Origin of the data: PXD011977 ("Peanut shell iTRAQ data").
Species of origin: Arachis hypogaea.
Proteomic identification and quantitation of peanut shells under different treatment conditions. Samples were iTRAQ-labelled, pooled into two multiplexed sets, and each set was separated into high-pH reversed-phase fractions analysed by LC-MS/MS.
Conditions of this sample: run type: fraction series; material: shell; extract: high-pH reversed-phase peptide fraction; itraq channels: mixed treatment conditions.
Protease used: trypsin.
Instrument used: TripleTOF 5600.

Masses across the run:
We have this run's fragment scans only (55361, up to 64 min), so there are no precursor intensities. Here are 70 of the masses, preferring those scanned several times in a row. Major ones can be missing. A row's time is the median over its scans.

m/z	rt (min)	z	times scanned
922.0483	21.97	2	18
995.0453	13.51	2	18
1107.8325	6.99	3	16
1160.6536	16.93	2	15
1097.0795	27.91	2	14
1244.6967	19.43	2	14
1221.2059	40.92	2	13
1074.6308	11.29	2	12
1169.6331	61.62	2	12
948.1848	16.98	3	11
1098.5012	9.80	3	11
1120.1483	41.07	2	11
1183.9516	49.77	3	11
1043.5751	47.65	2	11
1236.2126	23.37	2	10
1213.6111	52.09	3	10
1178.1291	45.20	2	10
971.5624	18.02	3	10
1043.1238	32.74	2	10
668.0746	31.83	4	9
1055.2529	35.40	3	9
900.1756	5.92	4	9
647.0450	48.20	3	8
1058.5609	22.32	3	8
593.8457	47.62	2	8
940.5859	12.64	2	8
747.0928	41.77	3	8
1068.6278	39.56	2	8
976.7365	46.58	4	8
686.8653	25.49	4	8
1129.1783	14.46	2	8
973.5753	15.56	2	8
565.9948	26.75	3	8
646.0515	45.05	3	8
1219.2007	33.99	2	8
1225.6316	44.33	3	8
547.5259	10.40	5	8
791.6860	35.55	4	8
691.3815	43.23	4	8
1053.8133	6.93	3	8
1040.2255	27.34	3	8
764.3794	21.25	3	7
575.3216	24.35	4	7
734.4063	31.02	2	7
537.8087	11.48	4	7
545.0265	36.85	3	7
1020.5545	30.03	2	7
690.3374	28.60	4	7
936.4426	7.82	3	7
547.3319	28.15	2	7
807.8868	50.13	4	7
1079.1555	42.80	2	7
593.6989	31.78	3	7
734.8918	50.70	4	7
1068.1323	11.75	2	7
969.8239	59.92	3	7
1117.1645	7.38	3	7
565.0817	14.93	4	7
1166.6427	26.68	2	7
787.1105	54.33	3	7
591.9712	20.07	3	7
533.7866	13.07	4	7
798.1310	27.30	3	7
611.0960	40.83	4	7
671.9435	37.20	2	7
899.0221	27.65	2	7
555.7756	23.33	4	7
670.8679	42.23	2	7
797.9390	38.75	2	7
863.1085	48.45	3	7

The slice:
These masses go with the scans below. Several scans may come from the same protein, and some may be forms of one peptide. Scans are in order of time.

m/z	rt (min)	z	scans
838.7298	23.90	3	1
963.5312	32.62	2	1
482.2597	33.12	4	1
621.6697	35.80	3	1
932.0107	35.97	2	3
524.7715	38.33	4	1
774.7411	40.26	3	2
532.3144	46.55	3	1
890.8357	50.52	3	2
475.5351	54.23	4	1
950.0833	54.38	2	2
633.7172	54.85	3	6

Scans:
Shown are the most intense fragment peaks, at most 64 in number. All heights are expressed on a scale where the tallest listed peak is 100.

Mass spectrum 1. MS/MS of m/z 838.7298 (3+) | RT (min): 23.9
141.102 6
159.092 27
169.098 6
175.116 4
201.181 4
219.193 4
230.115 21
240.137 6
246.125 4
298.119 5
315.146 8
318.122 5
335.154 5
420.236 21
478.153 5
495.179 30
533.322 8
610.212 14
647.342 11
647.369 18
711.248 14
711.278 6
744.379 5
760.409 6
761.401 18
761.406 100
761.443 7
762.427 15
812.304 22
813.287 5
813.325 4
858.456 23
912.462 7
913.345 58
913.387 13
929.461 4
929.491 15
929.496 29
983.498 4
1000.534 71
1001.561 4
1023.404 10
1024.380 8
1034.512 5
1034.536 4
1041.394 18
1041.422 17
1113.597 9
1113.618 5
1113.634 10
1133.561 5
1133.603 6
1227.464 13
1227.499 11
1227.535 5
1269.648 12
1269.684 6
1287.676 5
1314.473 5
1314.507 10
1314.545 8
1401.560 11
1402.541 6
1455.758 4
Assignment: [iTRAQ8plex]-DLNNPAALSSWQTTTDC[Carbamidomethyl]C[Carbamidomethyl]R
Reliability: 0.99
Next best: none
Peak assignments:
141.102 6 internal PA-CO
159.092 27 W immonium
169.098 6 internal PA
175.116 4 y1
201.181 4 ?
219.193 4 ?
230.115 21 internal QT
240.137 6 ?
246.125 4 ?
298.119 5 ?
315.146 8 internal WQ
318.122 5 y2-NH3
335.154 5 y2
420.236 21 b1
478.153 5 y3-NH3
495.179 30 y3
533.322 8 b2
610.212 14 y4
647.342 11 ?
647.369 18 b3
711.248 14 y5
711.278 6 ?
744.379 5 b4-NH3
760.409 6 ?
761.401 18 ?
761.406 100 b4
761.443 7 ?
762.427 15 ?
812.304 22 y6
813.287 5 ?
813.325 4 ?
858.456 23 b5
912.462 7 b6-NH3
913.345 58 y7
913.387 13 ?
929.461 4 ?
929.491 15 ?
929.496 29 b6
983.498 4 b7-NH3
1000.534 71 b7
1001.561 4 ?
1023.404 10 y8-H2O
1024.380 8 y8-NH3
1034.512 5 ?
1034.536 4 ?
1041.394 18 ?
1041.422 17 y8
1113.597 9 ?
1113.618 5 b8
1113.634 10 ?
1133.561 5 ?
1133.603 6 ?
1227.464 13 ?
1227.499 11 y9
1227.535 5 ?
1269.648 12 ?
1269.684 6 b10-H2O
1287.676 5 b10
1314.473 5 ?
1314.507 10 y10
1314.545 8 ?
1401.560 11 y11
1402.541 6 ?
1455.758 4 b11-H2O

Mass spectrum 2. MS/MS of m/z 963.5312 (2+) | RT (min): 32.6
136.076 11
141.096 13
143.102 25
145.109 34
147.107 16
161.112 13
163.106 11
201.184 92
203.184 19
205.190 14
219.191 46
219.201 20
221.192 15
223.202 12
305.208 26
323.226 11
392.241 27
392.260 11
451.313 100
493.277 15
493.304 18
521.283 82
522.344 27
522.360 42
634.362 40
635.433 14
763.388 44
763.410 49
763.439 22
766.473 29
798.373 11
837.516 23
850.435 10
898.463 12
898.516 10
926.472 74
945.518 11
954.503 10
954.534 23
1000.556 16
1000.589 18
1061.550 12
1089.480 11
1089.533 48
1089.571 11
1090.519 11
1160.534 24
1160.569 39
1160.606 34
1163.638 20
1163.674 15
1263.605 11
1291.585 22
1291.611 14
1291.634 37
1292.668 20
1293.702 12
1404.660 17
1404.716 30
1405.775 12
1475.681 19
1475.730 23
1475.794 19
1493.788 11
Assignment: [iTRAQ8plex]-SEIEYYAMLAK[iTRAQ8plex]
Reliability: 0.99
Next best: none
Peak assignments:
136.076 11 Y immonium
141.096 13 ?
143.102 25 ?
145.109 34 ?
147.107 16 ?
161.112 13 ?
163.106 11 ?
201.184 92 ?
203.184 19 ?
205.190 14 ?
219.191 46 ?
219.201 20 ?
221.192 15 ?
223.202 12 ?
305.208 26 ?
323.226 11 ?
392.241 27 b1
392.260 11 ?
451.313 100 y1
493.277 15 ?
493.304 18 ?
521.283 82 b2
522.344 27 ?
522.360 42 y2
634.362 40 b3
635.433 14 y3
763.388 44 ?
763.410 49 b4
763.439 22 ?
766.473 29 y4
798.373 11 ?
837.516 23 y5
850.435 10 ?
898.463 12 ?
898.516 10 ?
926.472 74 b5
945.518 11 ?
954.503 10 ?
954.534 23 prec-H2O²⁺
1000.556 16 ?
1000.589 18 y6
1061.550 12 ?
1089.480 11 ?
1089.533 48 b6
1089.571 11 ?
1090.519 11 ?
1160.534 24 ?
1160.569 39 b7
1160.606 34 ?
1163.638 20 y7
1163.674 15 ?
1263.605 11 ?
1291.585 22 ?
1291.611 14 b8
1291.634 37 ?
1292.668 20 y8
1293.702 12 ?
1404.660 17 ?
1404.716 30 b9
1405.775 12 y9
1475.681 19 ?
1475.730 23 b10
1475.794 19 ?
1493.788 11 ?

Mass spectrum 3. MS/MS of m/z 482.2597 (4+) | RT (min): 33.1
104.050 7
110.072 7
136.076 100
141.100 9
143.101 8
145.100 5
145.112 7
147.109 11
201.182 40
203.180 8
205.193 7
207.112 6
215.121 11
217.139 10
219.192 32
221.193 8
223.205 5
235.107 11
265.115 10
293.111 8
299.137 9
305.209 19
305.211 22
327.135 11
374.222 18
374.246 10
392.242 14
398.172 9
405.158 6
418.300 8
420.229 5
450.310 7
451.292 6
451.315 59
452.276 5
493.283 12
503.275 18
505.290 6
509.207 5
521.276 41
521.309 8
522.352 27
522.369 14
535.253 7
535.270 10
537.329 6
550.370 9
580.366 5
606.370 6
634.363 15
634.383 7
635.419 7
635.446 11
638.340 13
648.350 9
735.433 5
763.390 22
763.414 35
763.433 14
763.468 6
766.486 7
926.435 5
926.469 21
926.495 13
The same neutral mass as scan 2, at another charge. Shared peaks include that scan's b2, b3, b4, b5, y1, y2, y3 and y4.
Assignment: [iTRAQ8plex]-SEIEYYAMLAK[iTRAQ8plex]
Reliability: 0.99
Next best: none
Peak assignments:
104.050 7 M immonium
110.072 7 ?
136.076 100 Y immonium
141.100 9 ?
143.101 8 ?
145.100 5 ?
145.112 7 ?
147.109 11 ?
201.182 40 ?
203.180 8 ?
205.193 7 ?
207.112 6 ?
215.121 11 ?
217.139 10 ?
219.192 32 ?
221.193 8 ?
223.205 5 ?
235.107 11 ?
265.115 10 ?
293.111 8 ?
299.137 9 ?
305.209 19 ?
305.211 22 tag ion
327.135 11 ?
374.222 18 ?
374.246 10 ?
392.242 14 b1
398.172 9 internal YYA
405.158 6 ?
418.300 8 ?
420.229 5 ?
450.310 7 ?
451.292 6 ?
451.315 59 y1
452.276 5 ?
493.283 12 a2
503.275 18 b2-H2O
505.290 6 ?
509.207 5 ?
521.276 41 b2
521.309 8 ?
522.352 27 y2
522.369 14 ?
535.253 7 ?
535.270 10 ?
537.329 6 ?
550.370 9 ?
580.366 5 ?
606.370 6 a3
634.363 15 b3
634.383 7 ?
635.419 7 ?
635.446 11 y3
638.340 13 y8-NH3²⁺
648.350 9 ?
735.433 5 ?
763.390 22 ?
763.414 35 b4
763.433 14 ?
763.468 6 ?
766.486 7 y4
926.435 5 ?
926.469 21 b5
926.495 13 ?

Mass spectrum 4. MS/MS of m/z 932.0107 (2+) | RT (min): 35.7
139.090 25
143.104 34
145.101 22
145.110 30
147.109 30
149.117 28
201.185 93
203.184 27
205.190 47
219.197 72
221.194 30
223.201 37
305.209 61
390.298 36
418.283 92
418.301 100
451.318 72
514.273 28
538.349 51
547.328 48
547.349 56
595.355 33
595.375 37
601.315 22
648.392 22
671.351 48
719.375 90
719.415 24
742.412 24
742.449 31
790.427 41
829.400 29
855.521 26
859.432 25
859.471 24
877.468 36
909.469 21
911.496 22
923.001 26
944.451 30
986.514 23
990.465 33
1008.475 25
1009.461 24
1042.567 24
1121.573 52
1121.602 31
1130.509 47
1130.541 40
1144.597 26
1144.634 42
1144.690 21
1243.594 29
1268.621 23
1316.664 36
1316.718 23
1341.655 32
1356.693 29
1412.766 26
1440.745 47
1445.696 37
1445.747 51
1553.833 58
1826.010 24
Assignment: [iTRAQ8plex]-LEGDASMLFGSK[iTRAQ8plex]
Reliability: 0.99
Next best: none
Peak assignments:
139.090 25 ?
143.104 34 ?
145.101 22 ?
145.110 30 ?
147.109 30 ?
149.117 28 ?
201.185 93 ?
203.184 27 ?
205.190 47 ?
219.197 72 ?
221.194 30 ?
223.201 37 ?
305.209 61 ?
390.298 36 a1
418.283 92 ?
418.301 100 b1
451.318 72 y1
514.273 28 ?
538.349 51 y2
547.328 48 ?
547.349 56 b2
595.355 33 ?
595.375 37 y3
601.315 22 ?
648.392 22 ?
671.351 48 ?
719.375 90 b4
719.415 24 ?
742.412 24 ?
742.449 31 y4
790.427 41 b5
829.400 29 ?
855.521 26 y5
859.432 25 b6-H2O
859.471 24 ?
877.468 36 b6
909.469 21 ?
911.496 22 ?
923.001 26 prec-H2O²⁺
944.451 30 ?
986.514 23 ?
990.465 33 ?
1008.475 25 ?
1009.461 24 ?
1042.567 24 ?
1121.573 52 b8
1121.602 31 ?
1130.509 47 ?
1130.541 40 ?
1144.597 26 ?
1144.634 42 y8
1144.690 21 ?
1243.594 29 ?
1268.621 23 ?
1316.664 36 y10
1316.718 23 ?
1341.655 32 ?
1356.693 29 ?
1412.766 26 ?
1440.745 47 ?
1445.696 37 ?
1445.747 51 y11
1553.833 58 ?
1826.010 24 ?

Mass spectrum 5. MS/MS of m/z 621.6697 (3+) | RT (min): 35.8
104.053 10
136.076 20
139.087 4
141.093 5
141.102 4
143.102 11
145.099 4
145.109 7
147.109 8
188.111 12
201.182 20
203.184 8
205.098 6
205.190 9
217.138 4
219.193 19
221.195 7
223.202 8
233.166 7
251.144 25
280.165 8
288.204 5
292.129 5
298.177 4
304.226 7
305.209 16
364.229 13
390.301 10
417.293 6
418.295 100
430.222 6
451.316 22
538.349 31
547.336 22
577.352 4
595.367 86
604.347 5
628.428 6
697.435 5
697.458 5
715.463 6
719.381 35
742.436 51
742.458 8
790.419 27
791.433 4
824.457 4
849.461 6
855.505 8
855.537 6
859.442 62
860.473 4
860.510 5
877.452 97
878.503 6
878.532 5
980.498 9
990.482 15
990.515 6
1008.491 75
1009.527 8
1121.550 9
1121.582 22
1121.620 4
Same neutral mass as scan 4, at another charge and at about the same time. Shared peaks include scan 4's b4, b5, b6, b8, y1, y2, y3 and y4.
Assignment: [iTRAQ8plex]-LEGDASMLFGSK[iTRAQ8plex]
Reliability: 0.99
Next best: none
Peak assignments:
104.053 10 M immonium
136.076 20 ?
139.087 4 ?
141.093 5 ?
141.102 4 ?
143.102 11 ?
145.099 4 ?
145.109 7 ?
147.109 8 ?
188.111 12 ?
201.182 20 ?
203.184 8 ?
205.098 6 ?
205.190 9 ?
217.138 4 ?
219.193 19 ?
221.195 7 ?
223.202 8 ?
233.166 7 ?
251.144 25 ?
280.165 8 ?
288.204 5 ?
292.129 5 internal FGS
298.177 4 ?
304.226 7 ?
305.209 16 tag ion
364.229 13 ?
390.301 10 a1
417.293 6 ?
418.295 100 b1
430.222 6 ?
451.316 22 y1
538.349 31 y2
547.336 22 b2
577.352 4 y3-H2O
595.367 86 y3
604.347 5 ?
628.428 6 ?
697.435 5 ?
697.458 5 ?
715.463 6 ?
719.381 35 b4
742.436 51 y4
742.458 8 ?
790.419 27 b5
791.433 4 ?
824.457 4 ?
849.461 6 a6
855.505 8 ?
855.537 6 ?
859.442 62 b6-H2O
860.473 4 ?
860.510 5 ?
877.452 97 b6
878.503 6 ?
878.532 5 ?
980.498 9 a7
990.482 15 b7-H2O
990.515 6 ?
1008.491 75 b7
1009.527 8 ?
1121.550 9 ?
1121.582 22 b8
1121.620 4 ?

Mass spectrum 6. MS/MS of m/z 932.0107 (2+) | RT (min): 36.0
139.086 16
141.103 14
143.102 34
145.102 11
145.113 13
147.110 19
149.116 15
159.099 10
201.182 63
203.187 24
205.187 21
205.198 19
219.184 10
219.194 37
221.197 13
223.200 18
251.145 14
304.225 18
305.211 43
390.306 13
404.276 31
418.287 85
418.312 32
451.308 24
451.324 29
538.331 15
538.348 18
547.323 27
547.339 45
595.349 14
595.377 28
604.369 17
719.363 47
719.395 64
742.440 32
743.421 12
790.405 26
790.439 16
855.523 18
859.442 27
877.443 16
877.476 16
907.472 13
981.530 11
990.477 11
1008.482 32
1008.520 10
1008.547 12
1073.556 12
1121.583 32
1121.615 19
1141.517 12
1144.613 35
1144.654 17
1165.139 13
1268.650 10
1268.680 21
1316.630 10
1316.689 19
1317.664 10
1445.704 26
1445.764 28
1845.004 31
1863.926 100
The same precursor as scan 4 and at about the same time. The peaks in common include that scan's b8, y1, y2, y3, y4, y5, y8 and y10.
Assignment: [iTRAQ8plex]-LEGDASMLFGSK[iTRAQ8plex]
Reliability: 0.99
Next best: none
Peak assignments:
139.086 16 ?
141.103 14 ?
143.102 34 ?
145.102 11 ?
145.113 13 ?
147.110 19 ?
149.116 15 ?
159.099 10 ?
201.182 63 ?
203.187 24 ?
205.187 21 ?
205.198 19 ?
219.184 10 ?
219.194 37 ?
221.197 13 ?
223.200 18 ?
251.145 14 ?
304.225 18 ?
305.211 43 tag ion
390.306 13 a1
404.276 31 ?
418.287 85 ?
418.312 32 ?
451.308 24 ?
451.324 29 y1
538.331 15 ?
538.348 18 y2
547.323 27 ?
547.339 45 b2
595.349 14 ?
595.377 28 y3
604.369 17 b3
719.363 47 ?
719.395 64 b4
742.440 32 y4
743.421 12 ?
790.405 26 ?
790.439 16 b5
855.523 18 y5
859.442 27 b6-H2O
877.443 16 b6
877.476 16 ?
907.472 13 ?
981.530 11 ?
990.477 11 b7-H2O
1008.482 32 b7
1008.520 10 ?
1008.547 12 ?
1073.556 12 ?
1121.583 32 b8
1121.615 19 ?
1141.517 12 ?
1144.613 35 y8
1144.654 17 ?
1165.139 13 ?
1268.650 10 b9
1268.680 21 ?
1316.630 10 ?
1316.689 19 y10
1317.664 10 ?
1445.704 26 y11
1445.764 28 ?
1845.004 31 ?
1863.926 100 ?

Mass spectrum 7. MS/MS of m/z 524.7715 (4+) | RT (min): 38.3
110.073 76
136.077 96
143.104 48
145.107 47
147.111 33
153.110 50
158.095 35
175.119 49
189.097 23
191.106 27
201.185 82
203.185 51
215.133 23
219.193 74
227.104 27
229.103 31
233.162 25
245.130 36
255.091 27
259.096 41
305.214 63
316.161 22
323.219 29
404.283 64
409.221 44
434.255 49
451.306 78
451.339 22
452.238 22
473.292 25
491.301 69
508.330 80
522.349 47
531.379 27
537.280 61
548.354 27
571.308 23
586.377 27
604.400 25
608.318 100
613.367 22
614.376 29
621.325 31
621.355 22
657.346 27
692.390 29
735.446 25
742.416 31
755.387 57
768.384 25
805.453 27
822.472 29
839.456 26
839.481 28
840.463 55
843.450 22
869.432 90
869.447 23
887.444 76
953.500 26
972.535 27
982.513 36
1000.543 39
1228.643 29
Assignment: [iTRAQ8plex]-EHSQTLPMLFAQFSR
Reliability: 0.99
Next best: none
Peak assignments:
110.073 76 H immonium
136.077 96 ?
143.104 48 ?
145.107 47 ?
147.111 33 ?
153.110 50 ?
158.095 35 y1-NH3
175.119 49 y1
189.097 23 ?
191.106 27 ?
201.185 82 ?
203.185 51 ?
215.133 23 ?
219.193 74 ?
227.104 27 ?
229.103 31 ?
233.162 25 ?
245.130 36 ?
255.091 27 ?
259.096 41 ?
305.214 63 tag ion
316.161 22 ?
323.219 29 ?
404.283 64 ?
409.221 44 y3
434.255 49 b1
451.306 78 ?
451.339 22 ?
452.238 22 ?
473.292 25 ?
491.301 69 ?
508.330 80 ?
522.349 47 ?
531.379 27 ?
537.280 61 y4
548.354 27 ?
571.308 23 b2
586.377 27 ?
604.400 25 ?
608.318 100 y5
613.367 22 ?
614.376 29 ?
621.325 31 ?
621.355 22 ?
657.346 27 ?
692.390 29 ?
735.446 25 ?
742.416 31 ?
755.387 57 y6
768.384 25 b4-H2O
805.453 27 ?
822.472 29 ?
839.456 26 ?
839.481 28 ?
840.463 55 ?
843.450 22 ?
869.432 90 ?
869.447 23 b5-H2O
887.444 76 b5
953.500 26 ?
972.535 27 ?
982.513 36 b6-H2O
1000.543 39 b6
1228.643 29 b8

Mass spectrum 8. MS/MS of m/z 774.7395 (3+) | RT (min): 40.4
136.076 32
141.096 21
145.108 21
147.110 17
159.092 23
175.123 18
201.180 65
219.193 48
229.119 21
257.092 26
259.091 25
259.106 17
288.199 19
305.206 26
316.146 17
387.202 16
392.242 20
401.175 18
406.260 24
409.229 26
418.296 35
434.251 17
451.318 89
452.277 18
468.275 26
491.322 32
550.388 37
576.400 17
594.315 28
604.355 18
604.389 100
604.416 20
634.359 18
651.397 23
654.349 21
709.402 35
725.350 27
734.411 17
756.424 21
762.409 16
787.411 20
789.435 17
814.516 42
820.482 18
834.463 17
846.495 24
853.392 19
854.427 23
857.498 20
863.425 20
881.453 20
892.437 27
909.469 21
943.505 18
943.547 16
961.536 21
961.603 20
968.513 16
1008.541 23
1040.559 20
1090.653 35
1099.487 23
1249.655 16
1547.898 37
Assignment: [iTRAQ8plex]-YYFNIGSVESFEEK[iTRAQ8plex] selected as M+2
Reliability: 0.60
Next best: none
Peak assignments:
136.076 32 Y immonium
141.096 21 ?
145.108 21 ?
147.110 17 ?
159.092 23 ?
175.123 18 ?
201.180 65 ?
219.193 48 ?
229.119 21 ?
257.092 26 ?
259.091 25 ?
259.106 17 ?
288.199 19 ?
305.206 26 ?
316.146 17 ?
387.202 16 ?
392.242 20 ?
401.175 18 ?
406.260 24 ?
409.229 26 ?
418.296 35 ?
434.251 17 ?
451.318 89 y1
452.277 18 ?
468.275 26 b1
491.322 32 ?
550.388 37 ?
576.400 17 ?
594.315 28 ?
604.355 18 ?
604.389 100 ?
604.416 20 ?
634.359 18 ?
651.397 23 ?
654.349 21 ?
709.402 35 y3
725.350 27 ?
734.411 17 ?
756.424 21 ?
762.409 16 ?
787.411 20 ?
789.435 17 ?
814.516 42 ?
820.482 18 ?
834.463 17 ?
846.495 24 ?
853.392 19 ?
854.427 23 ?
857.498 20 ?
863.425 20 ?
881.453 20 ?
892.437 27 ?
909.469 21 ?
943.505 18 y5
943.547 16 ?
961.536 21 ?
961.603 20 ?
968.513 16 ?
1008.541 23 ?
1040.559 20 ?
1090.653 35 ?
1099.487 23 ?
1249.655 16 ?
1547.898 37 ?

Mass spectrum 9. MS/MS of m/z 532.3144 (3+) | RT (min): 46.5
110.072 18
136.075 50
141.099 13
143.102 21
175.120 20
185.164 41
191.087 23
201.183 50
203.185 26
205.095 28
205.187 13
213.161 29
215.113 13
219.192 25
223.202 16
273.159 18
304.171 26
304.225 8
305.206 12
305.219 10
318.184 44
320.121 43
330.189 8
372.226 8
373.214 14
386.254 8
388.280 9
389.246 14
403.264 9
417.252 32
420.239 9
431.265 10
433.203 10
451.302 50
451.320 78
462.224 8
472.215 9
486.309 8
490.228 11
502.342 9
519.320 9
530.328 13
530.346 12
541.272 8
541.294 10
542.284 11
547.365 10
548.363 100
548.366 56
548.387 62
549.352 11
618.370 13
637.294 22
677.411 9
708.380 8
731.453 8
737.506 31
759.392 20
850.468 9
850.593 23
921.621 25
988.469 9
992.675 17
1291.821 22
Assignment: IVFGLFGDVVPK[iTRAQ8plex]
Reliability: 0.99
Next best: none
Peak assignments:
110.072 18 ?
136.075 50 ?
141.099 13 ?
143.102 21 ?
175.120 20 ?
185.164 41 a2
191.087 23 ?
201.183 50 ?
203.185 26 ?
205.095 28 ?
205.187 13 ?
213.161 29 b2
215.113 13 ?
219.192 25 ?
223.202 16 ?
273.159 18 ?
304.171 26 ?
304.225 8 ?
305.206 12 ?
305.219 10 ?
318.184 44 internal FGL
320.121 43 ?
330.189 8 ?
372.226 8 ?
373.214 14 ?
386.254 8 ?
388.280 9 ?
389.246 14 ?
403.264 9 ?
417.252 32 b4
420.239 9 ?
431.265 10 y5²⁺
433.203 10 ?
451.302 50 ?
451.320 78 y1
462.224 8 ?
472.215 9 ?
486.309 8 ?
490.228 11 ?
502.342 9 a5
519.320 9 ?
530.328 13 b5
530.346 12 ?
541.272 8 ?
541.294 10 ?
542.284 11 ?
547.365 10 ?
548.363 100 ?
548.366 56 y2
548.387 62 ?
549.352 11 ?
618.370 13 y9²⁺
637.294 22 ?
677.411 9 b6
708.380 8 ?
731.453 8 ?
737.506 31 ?
759.392 20 ?
850.468 9 ?
850.593 23 ?
921.621 25 ?
988.469 9 ?
992.675 17 ?
1291.821 22 ?

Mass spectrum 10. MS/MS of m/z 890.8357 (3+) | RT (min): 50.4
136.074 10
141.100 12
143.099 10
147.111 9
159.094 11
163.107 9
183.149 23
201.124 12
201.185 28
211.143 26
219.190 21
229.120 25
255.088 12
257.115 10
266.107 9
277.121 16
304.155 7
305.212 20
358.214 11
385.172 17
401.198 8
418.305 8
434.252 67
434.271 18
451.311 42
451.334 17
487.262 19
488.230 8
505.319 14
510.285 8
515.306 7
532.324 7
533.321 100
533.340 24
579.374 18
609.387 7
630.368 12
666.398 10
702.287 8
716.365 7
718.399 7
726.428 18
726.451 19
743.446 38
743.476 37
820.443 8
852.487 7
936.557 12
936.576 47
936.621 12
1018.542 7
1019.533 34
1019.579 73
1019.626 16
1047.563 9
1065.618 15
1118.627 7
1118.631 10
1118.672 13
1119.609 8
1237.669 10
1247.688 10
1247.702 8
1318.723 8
Assignment: [iTRAQ8plex]-EVPLFEVEATSVEPIFQK[iTRAQ8plex]
Reliability: 0.99
Next best: none
Peak assignments:
136.074 10 ?
141.100 12 ?
143.099 10 ?
147.111 9 ?
159.094 11 ?
163.107 9 ?
183.149 23 internal PL-CO
201.124 12 ?
201.185 28 ?
211.143 26 internal PL
219.190 21 ?
229.120 25 ?
255.088 12 ?
257.115 10 ?
266.107 9 ?
277.121 16 ?
304.155 7 ?
305.212 20 tag ion
358.214 11 ?
385.172 17 ?
401.198 8 internal VEAT
418.305 8 ?
434.252 67 b1
434.271 18 ?
451.311 42 y1
451.334 17 ?
487.262 19 ?
488.230 8 ?
505.319 14 a2
510.285 8 ?
515.306 7 b2-H2O
532.324 7 ?
533.321 100 b2
533.340 24 ?
579.374 18 y2
609.387 7 ?
630.368 12 b3
666.398 10 ?
702.287 8 ?
716.365 7 ?
718.399 7 ?
726.428 18 ?
726.451 19 y3
743.446 38 b4
743.476 37 ?
820.443 8 ?
852.487 7 ?
936.557 12 ?
936.576 47 y5
936.621 12 ?
1018.542 7 ?
1019.533 34 ?
1019.579 73 b6
1019.626 16 ?
1047.563 9 ?
1065.618 15 y6
1118.627 7 ?
1118.631 10 b7
1118.672 13 ?
1119.609 8 ?
1237.669 10 ?
1247.688 10 b8
1247.702 8 ?
1318.723 8 b9

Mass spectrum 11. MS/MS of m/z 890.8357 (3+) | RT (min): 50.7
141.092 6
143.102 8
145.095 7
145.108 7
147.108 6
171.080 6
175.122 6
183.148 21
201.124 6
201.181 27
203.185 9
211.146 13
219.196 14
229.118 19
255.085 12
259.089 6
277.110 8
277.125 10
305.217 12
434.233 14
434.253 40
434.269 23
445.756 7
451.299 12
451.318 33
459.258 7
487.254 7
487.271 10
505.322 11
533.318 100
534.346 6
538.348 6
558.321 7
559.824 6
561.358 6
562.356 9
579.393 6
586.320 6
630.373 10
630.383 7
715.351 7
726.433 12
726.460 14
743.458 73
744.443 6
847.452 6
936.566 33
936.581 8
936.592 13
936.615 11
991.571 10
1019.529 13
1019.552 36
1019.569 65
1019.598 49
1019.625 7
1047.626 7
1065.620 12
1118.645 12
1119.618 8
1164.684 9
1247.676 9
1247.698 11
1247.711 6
The same precursor as scan 10 and at about the same time. Shared peaks include scan 10's b3, b4, b6, b7, b8, y1, y5 and y6.
Assignment: [iTRAQ8plex]-EVPLFEVEATSVEPIFQK[iTRAQ8plex]
Reliability: 0.99
Next best: none
Peak assignments:
141.092 6 ?
143.102 8 ?
145.095 7 ?
145.108 7 ?
147.108 6 ?
171.080 6 ?
175.122 6 ?
183.148 21 ?
201.124 6 internal EV-CO
201.181 27 ?
203.185 9 ?
211.146 13 ?
219.196 14 ?
229.118 19 internal EV
255.085 12 ?
259.089 6 ?
277.110 8 ?
277.125 10 ?
305.217 12 ?
434.233 14 ?
434.253 40 b1
434.269 23 ?
445.756 7 ?
451.299 12 ?
451.318 33 y1
459.258 7 ?
487.254 7 internal PLFE
487.271 10 ?
505.322 11 a2
533.318 100 b2
534.346 6 ?
538.348 6 ?
558.321 7 ?
559.824 6 ?
561.358 6 ?
562.356 9 y2-NH3
579.393 6 ?
586.320 6 internal PLFEV
630.373 10 b3
630.383 7 ?
715.351 7 ?
726.433 12 y3
726.460 14 ?
743.458 73 b4
744.443 6 ?
847.452 6 ?
936.566 33 ?
936.581 8 y5
936.592 13 ?
936.615 11 ?
991.571 10 a6
1019.529 13 ?
1019.552 36 ?
1019.569 65 b6
1019.598 49 ?
1019.625 7 ?
1047.626 7 y6-H2O
1065.620 12 y6
1118.645 12 b7
1119.618 8 ?
1164.684 9 y7
1247.676 9 b8
1247.698 11 ?
1247.711 6 ?

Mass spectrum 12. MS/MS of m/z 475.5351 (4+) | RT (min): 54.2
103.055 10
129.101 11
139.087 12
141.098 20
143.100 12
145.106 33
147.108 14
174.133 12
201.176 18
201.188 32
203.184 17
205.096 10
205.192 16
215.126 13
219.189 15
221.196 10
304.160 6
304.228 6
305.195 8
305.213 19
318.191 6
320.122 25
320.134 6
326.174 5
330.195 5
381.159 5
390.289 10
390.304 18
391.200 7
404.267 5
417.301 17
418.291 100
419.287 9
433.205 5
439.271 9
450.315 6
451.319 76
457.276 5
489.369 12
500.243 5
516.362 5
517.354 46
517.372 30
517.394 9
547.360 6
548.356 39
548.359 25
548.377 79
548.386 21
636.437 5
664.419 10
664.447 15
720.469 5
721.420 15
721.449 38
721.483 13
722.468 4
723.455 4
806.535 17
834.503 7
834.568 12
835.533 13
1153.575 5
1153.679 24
Compared with scan 9, the neutral mass is about 304.19 Da heavier. Recurring here: that scan's y1 and y2. Moved by the same mass: scan 9's b4 to 721.449.
Assignment: [iTRAQ8plex]-IVFGLFGDVVPK[iTRAQ8plex]
Reliability: 0.98
Next best: none
Peak assignments:
103.055 10 ?
129.101 11 ?
139.087 12 ?
141.098 20 ?
143.100 12 ?
145.106 33 ?
147.108 14 ?
174.133 12 ?
201.176 18 ?
201.188 32 ?
203.184 17 ?
205.096 10 ?
205.192 16 ?
215.126 13 ?
219.189 15 ?
221.196 10 ?
304.160 6 ?
304.228 6 ?
305.195 8 ?
305.213 19 tag ion
318.191 6 ?
320.122 25 ?
320.134 6 ?
326.174 5 ?
330.195 5 ?
381.159 5 ?
390.289 10 ?
390.304 18 a1
391.200 7 ?
404.267 5 ?
417.301 17 ?
418.291 100 b1
419.287 9 ?
433.205 5 ?
439.271 9 ?
450.315 6 ?
451.319 76 y1
457.276 5 ?
489.369 12 a2
500.243 5 ?
516.362 5 ?
517.354 46 ?
517.372 30 b2
517.394 9 ?
547.360 6 ?
548.356 39 ?
548.359 25 ?
548.377 79 y2
548.386 21 ?
636.437 5 a3
664.419 10 ?
664.447 15 b3
720.469 5 ?
721.420 15 ?
721.449 38 b4
721.483 13 ?
722.468 4 ?
723.455 4 ?
806.535 17 ?
834.503 7 ?
834.568 12 ?
835.533 13 ?
1153.575 5 ?
1153.679 24 b8

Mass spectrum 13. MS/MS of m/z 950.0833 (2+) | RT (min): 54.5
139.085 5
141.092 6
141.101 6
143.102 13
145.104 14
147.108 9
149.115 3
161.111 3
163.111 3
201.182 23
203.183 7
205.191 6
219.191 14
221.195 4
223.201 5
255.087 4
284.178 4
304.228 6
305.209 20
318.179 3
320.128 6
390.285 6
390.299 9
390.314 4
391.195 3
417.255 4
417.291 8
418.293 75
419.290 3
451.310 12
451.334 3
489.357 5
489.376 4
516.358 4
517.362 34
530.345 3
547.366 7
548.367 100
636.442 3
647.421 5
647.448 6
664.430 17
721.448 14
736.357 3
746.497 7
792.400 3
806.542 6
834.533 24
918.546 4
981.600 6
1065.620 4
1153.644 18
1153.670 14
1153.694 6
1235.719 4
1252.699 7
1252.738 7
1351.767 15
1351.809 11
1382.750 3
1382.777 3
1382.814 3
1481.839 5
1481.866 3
Same neutral mass as scan 12, at another charge and at about the same time. Shared peaks include scan 12's b1, b2, b4, y1 and y2.
Assignment: [iTRAQ8plex]-IVFGLFGDVVPK[iTRAQ8plex]
Reliability: 0.99
Next best: none
Peak assignments:
139.085 5 ?
141.092 6 ?
141.101 6 ?
143.102 13 ?
145.104 14 ?
147.108 9 ?
149.115 3 ?
161.111 3 ?
163.111 3 ?
201.182 23 ?
203.183 7 ?
205.191 6 ?
219.191 14 ?
221.195 4 ?
223.201 5 ?
255.087 4 ?
284.178 4 ?
304.228 6 ?
305.209 20 tag ion
318.179 3 internal FGL
320.128 6 ?
390.285 6 ?
390.299 9 a1
390.314 4 ?
391.195 3 ?
417.255 4 ?
417.291 8 ?
418.293 75 b1
419.290 3 ?
451.310 12 y1
451.334 3 ?
489.357 5 a2
489.376 4 ?
516.358 4 ?
517.362 34 b2
530.345 3 ?
547.366 7 ?
548.367 100 y2
636.442 3 a3
647.421 5 ?
647.448 6 ?
664.430 17 b3
721.448 14 b4
736.357 3 ?
746.497 7 y4
792.400 3 ?
806.542 6 a5
834.533 24 b5
918.546 4 y6
981.600 6 b6
1065.620 4 y7
1153.644 18 b8
1153.670 14 ?
1153.694 6 ?
1235.719 4 y9
1252.699 7 b9
1252.738 7 ?
1351.767 15 b10
1351.809 11 ?
1382.750 3 ?
1382.777 3 y10
1382.814 3 ?
1481.839 5 ?
1481.866 3 y11

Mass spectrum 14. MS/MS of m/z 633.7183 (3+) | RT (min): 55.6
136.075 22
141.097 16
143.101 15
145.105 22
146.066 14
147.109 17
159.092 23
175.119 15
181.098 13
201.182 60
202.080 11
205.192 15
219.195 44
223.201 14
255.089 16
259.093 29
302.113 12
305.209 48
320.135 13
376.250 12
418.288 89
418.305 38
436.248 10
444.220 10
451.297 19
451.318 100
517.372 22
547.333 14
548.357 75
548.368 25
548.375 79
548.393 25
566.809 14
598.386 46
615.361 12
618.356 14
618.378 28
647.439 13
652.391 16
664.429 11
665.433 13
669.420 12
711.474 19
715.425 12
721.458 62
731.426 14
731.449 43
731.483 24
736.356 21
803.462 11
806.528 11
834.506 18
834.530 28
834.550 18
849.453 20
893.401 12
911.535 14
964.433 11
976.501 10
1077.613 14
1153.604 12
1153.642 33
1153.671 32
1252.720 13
The same neutral mass as scan 13, at another charge. Shared peaks include scan 13's b2, b3, b4, b5, b8, b9, y1 and y2.
Assignment: [iTRAQ8plex]-IVFGLFGDVVPK[iTRAQ8plex]
Reliability: 0.99
Next best: none
Peak assignments:
136.075 22 ?
141.097 16 ?
143.101 15 ?
145.105 22 ?
146.066 14 ?
147.109 17 ?
159.092 23 ?
175.119 15 ?
181.098 13 ?
201.182 60 ?
202.080 11 ?
205.192 15 ?
219.195 44 ?
223.201 14 ?
255.089 16 ?
259.093 29 ?
302.113 12 ?
305.209 48 ?
320.135 13 ?
376.250 12 ?
418.288 89 ?
418.305 38 b1
436.248 10 ?
444.220 10 ?
451.297 19 ?
451.318 100 y1
517.372 22 b2
547.333 14 ?
548.357 75 ?
548.368 25 y2
548.375 79 ?
548.393 25 ?
566.809 14 ?
598.386 46 ?
615.361 12 ?
618.356 14 ?
618.378 28 y9²⁺
647.439 13 y3
652.391 16 ?
664.429 11 b3
665.433 13 ?
669.420 12 ?
711.474 19 ?
715.425 12 ?
721.458 62 b4
731.426 14 ?
731.449 43 ?
731.483 24 ?
736.356 21 ?
803.462 11 ?
806.528 11 ?
834.506 18 ?
834.530 28 b5
834.550 18 ?
849.453 20 ?
893.401 12 ?
911.535 14 ?
964.433 11 ?
976.501 10 ?
1077.613 14 ?
1153.604 12 ?
1153.642 33 b8
1153.671 32 ?
1252.720 13 b9

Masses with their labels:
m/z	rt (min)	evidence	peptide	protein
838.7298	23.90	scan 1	[iTRAQ8plex]-DLNNPAALSSWQTTTDC[Carbamidomethyl]C[Carbamidomethyl]R	a variant or close relative of Leucine-rich repeat-containing N-terminal plant-type domain-containing protein (A0A444ZT34)
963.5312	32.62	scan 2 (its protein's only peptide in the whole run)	[iTRAQ8plex]-SEIEYYAMLAK[iTRAQ8plex]	F-box domain-containing protein (A0A445DAK6) (rests on one peptide)
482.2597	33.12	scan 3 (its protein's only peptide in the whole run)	[iTRAQ8plex]-SEIEYYAMLAK[iTRAQ8plex]	F-box domain-containing protein (A0A445DAK6) (rests on one peptide)
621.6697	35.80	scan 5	[iTRAQ8plex]-LEGDASMLFGSK[iTRAQ8plex]	Leucine-rich repeat-containing N-terminal plant-type domain-containing protein (A0A444ZT34)
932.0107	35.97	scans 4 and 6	[iTRAQ8plex]-LEGDASMLFGSK[iTRAQ8plex]	Leucine-rich repeat-containing N-terminal plant-type domain-containing protein (A0A444ZT34)
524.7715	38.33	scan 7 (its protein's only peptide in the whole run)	[iTRAQ8plex]-EHSQTLPMLFAQFSR	Suppressor of forked domain-containing protein (A0A445CPT5) (rests on one peptide)
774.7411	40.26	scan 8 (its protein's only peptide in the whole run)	[iTRAQ8plex]-YYFNIGSVESFEEK[iTRAQ8plex] selected as M+2 (uncertain)	AAA+ ATPase domain-containing protein (A0A445E465), if the peptide is right (rests on one peptide)
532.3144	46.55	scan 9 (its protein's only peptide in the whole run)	IVFGLFGDVVPK[iTRAQ8plex]	Peptidyl-prolyl cis-trans isomerase (A0A445BLI6) (rests on one peptide)
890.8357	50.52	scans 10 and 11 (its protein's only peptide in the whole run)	[iTRAQ8plex]-EVPLFEVEATSVEPIFQK[iTRAQ8plex]	DUF7906 domain-containing protein (A0A445EMB8) (rests on one peptide)
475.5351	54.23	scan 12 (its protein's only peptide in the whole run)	[iTRAQ8plex]-IVFGLFGDVVPK[iTRAQ8plex]	Peptidyl-prolyl cis-trans isomerase (A0A445BLI6) (rests on one peptide)
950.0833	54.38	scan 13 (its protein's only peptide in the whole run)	[iTRAQ8plex]-IVFGLFGDVVPK[iTRAQ8plex]	Peptidyl-prolyl cis-trans isomerase (A0A445BLI6) (rests on one peptide)
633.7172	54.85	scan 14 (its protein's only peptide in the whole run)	[iTRAQ8plex]-IVFGLFGDVVPK[iTRAQ8plex]	Peptidyl-prolyl cis-trans isomerase (A0A445BLI6) (rests on one peptide)

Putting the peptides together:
- Scans 1, 4, 5 and 6: 2 peptides of Leucine-rich repeat-containing N-terminal plant-type domain-containing protein (Ahy_B03g062141, A0A444ZT34) or of its close relatives.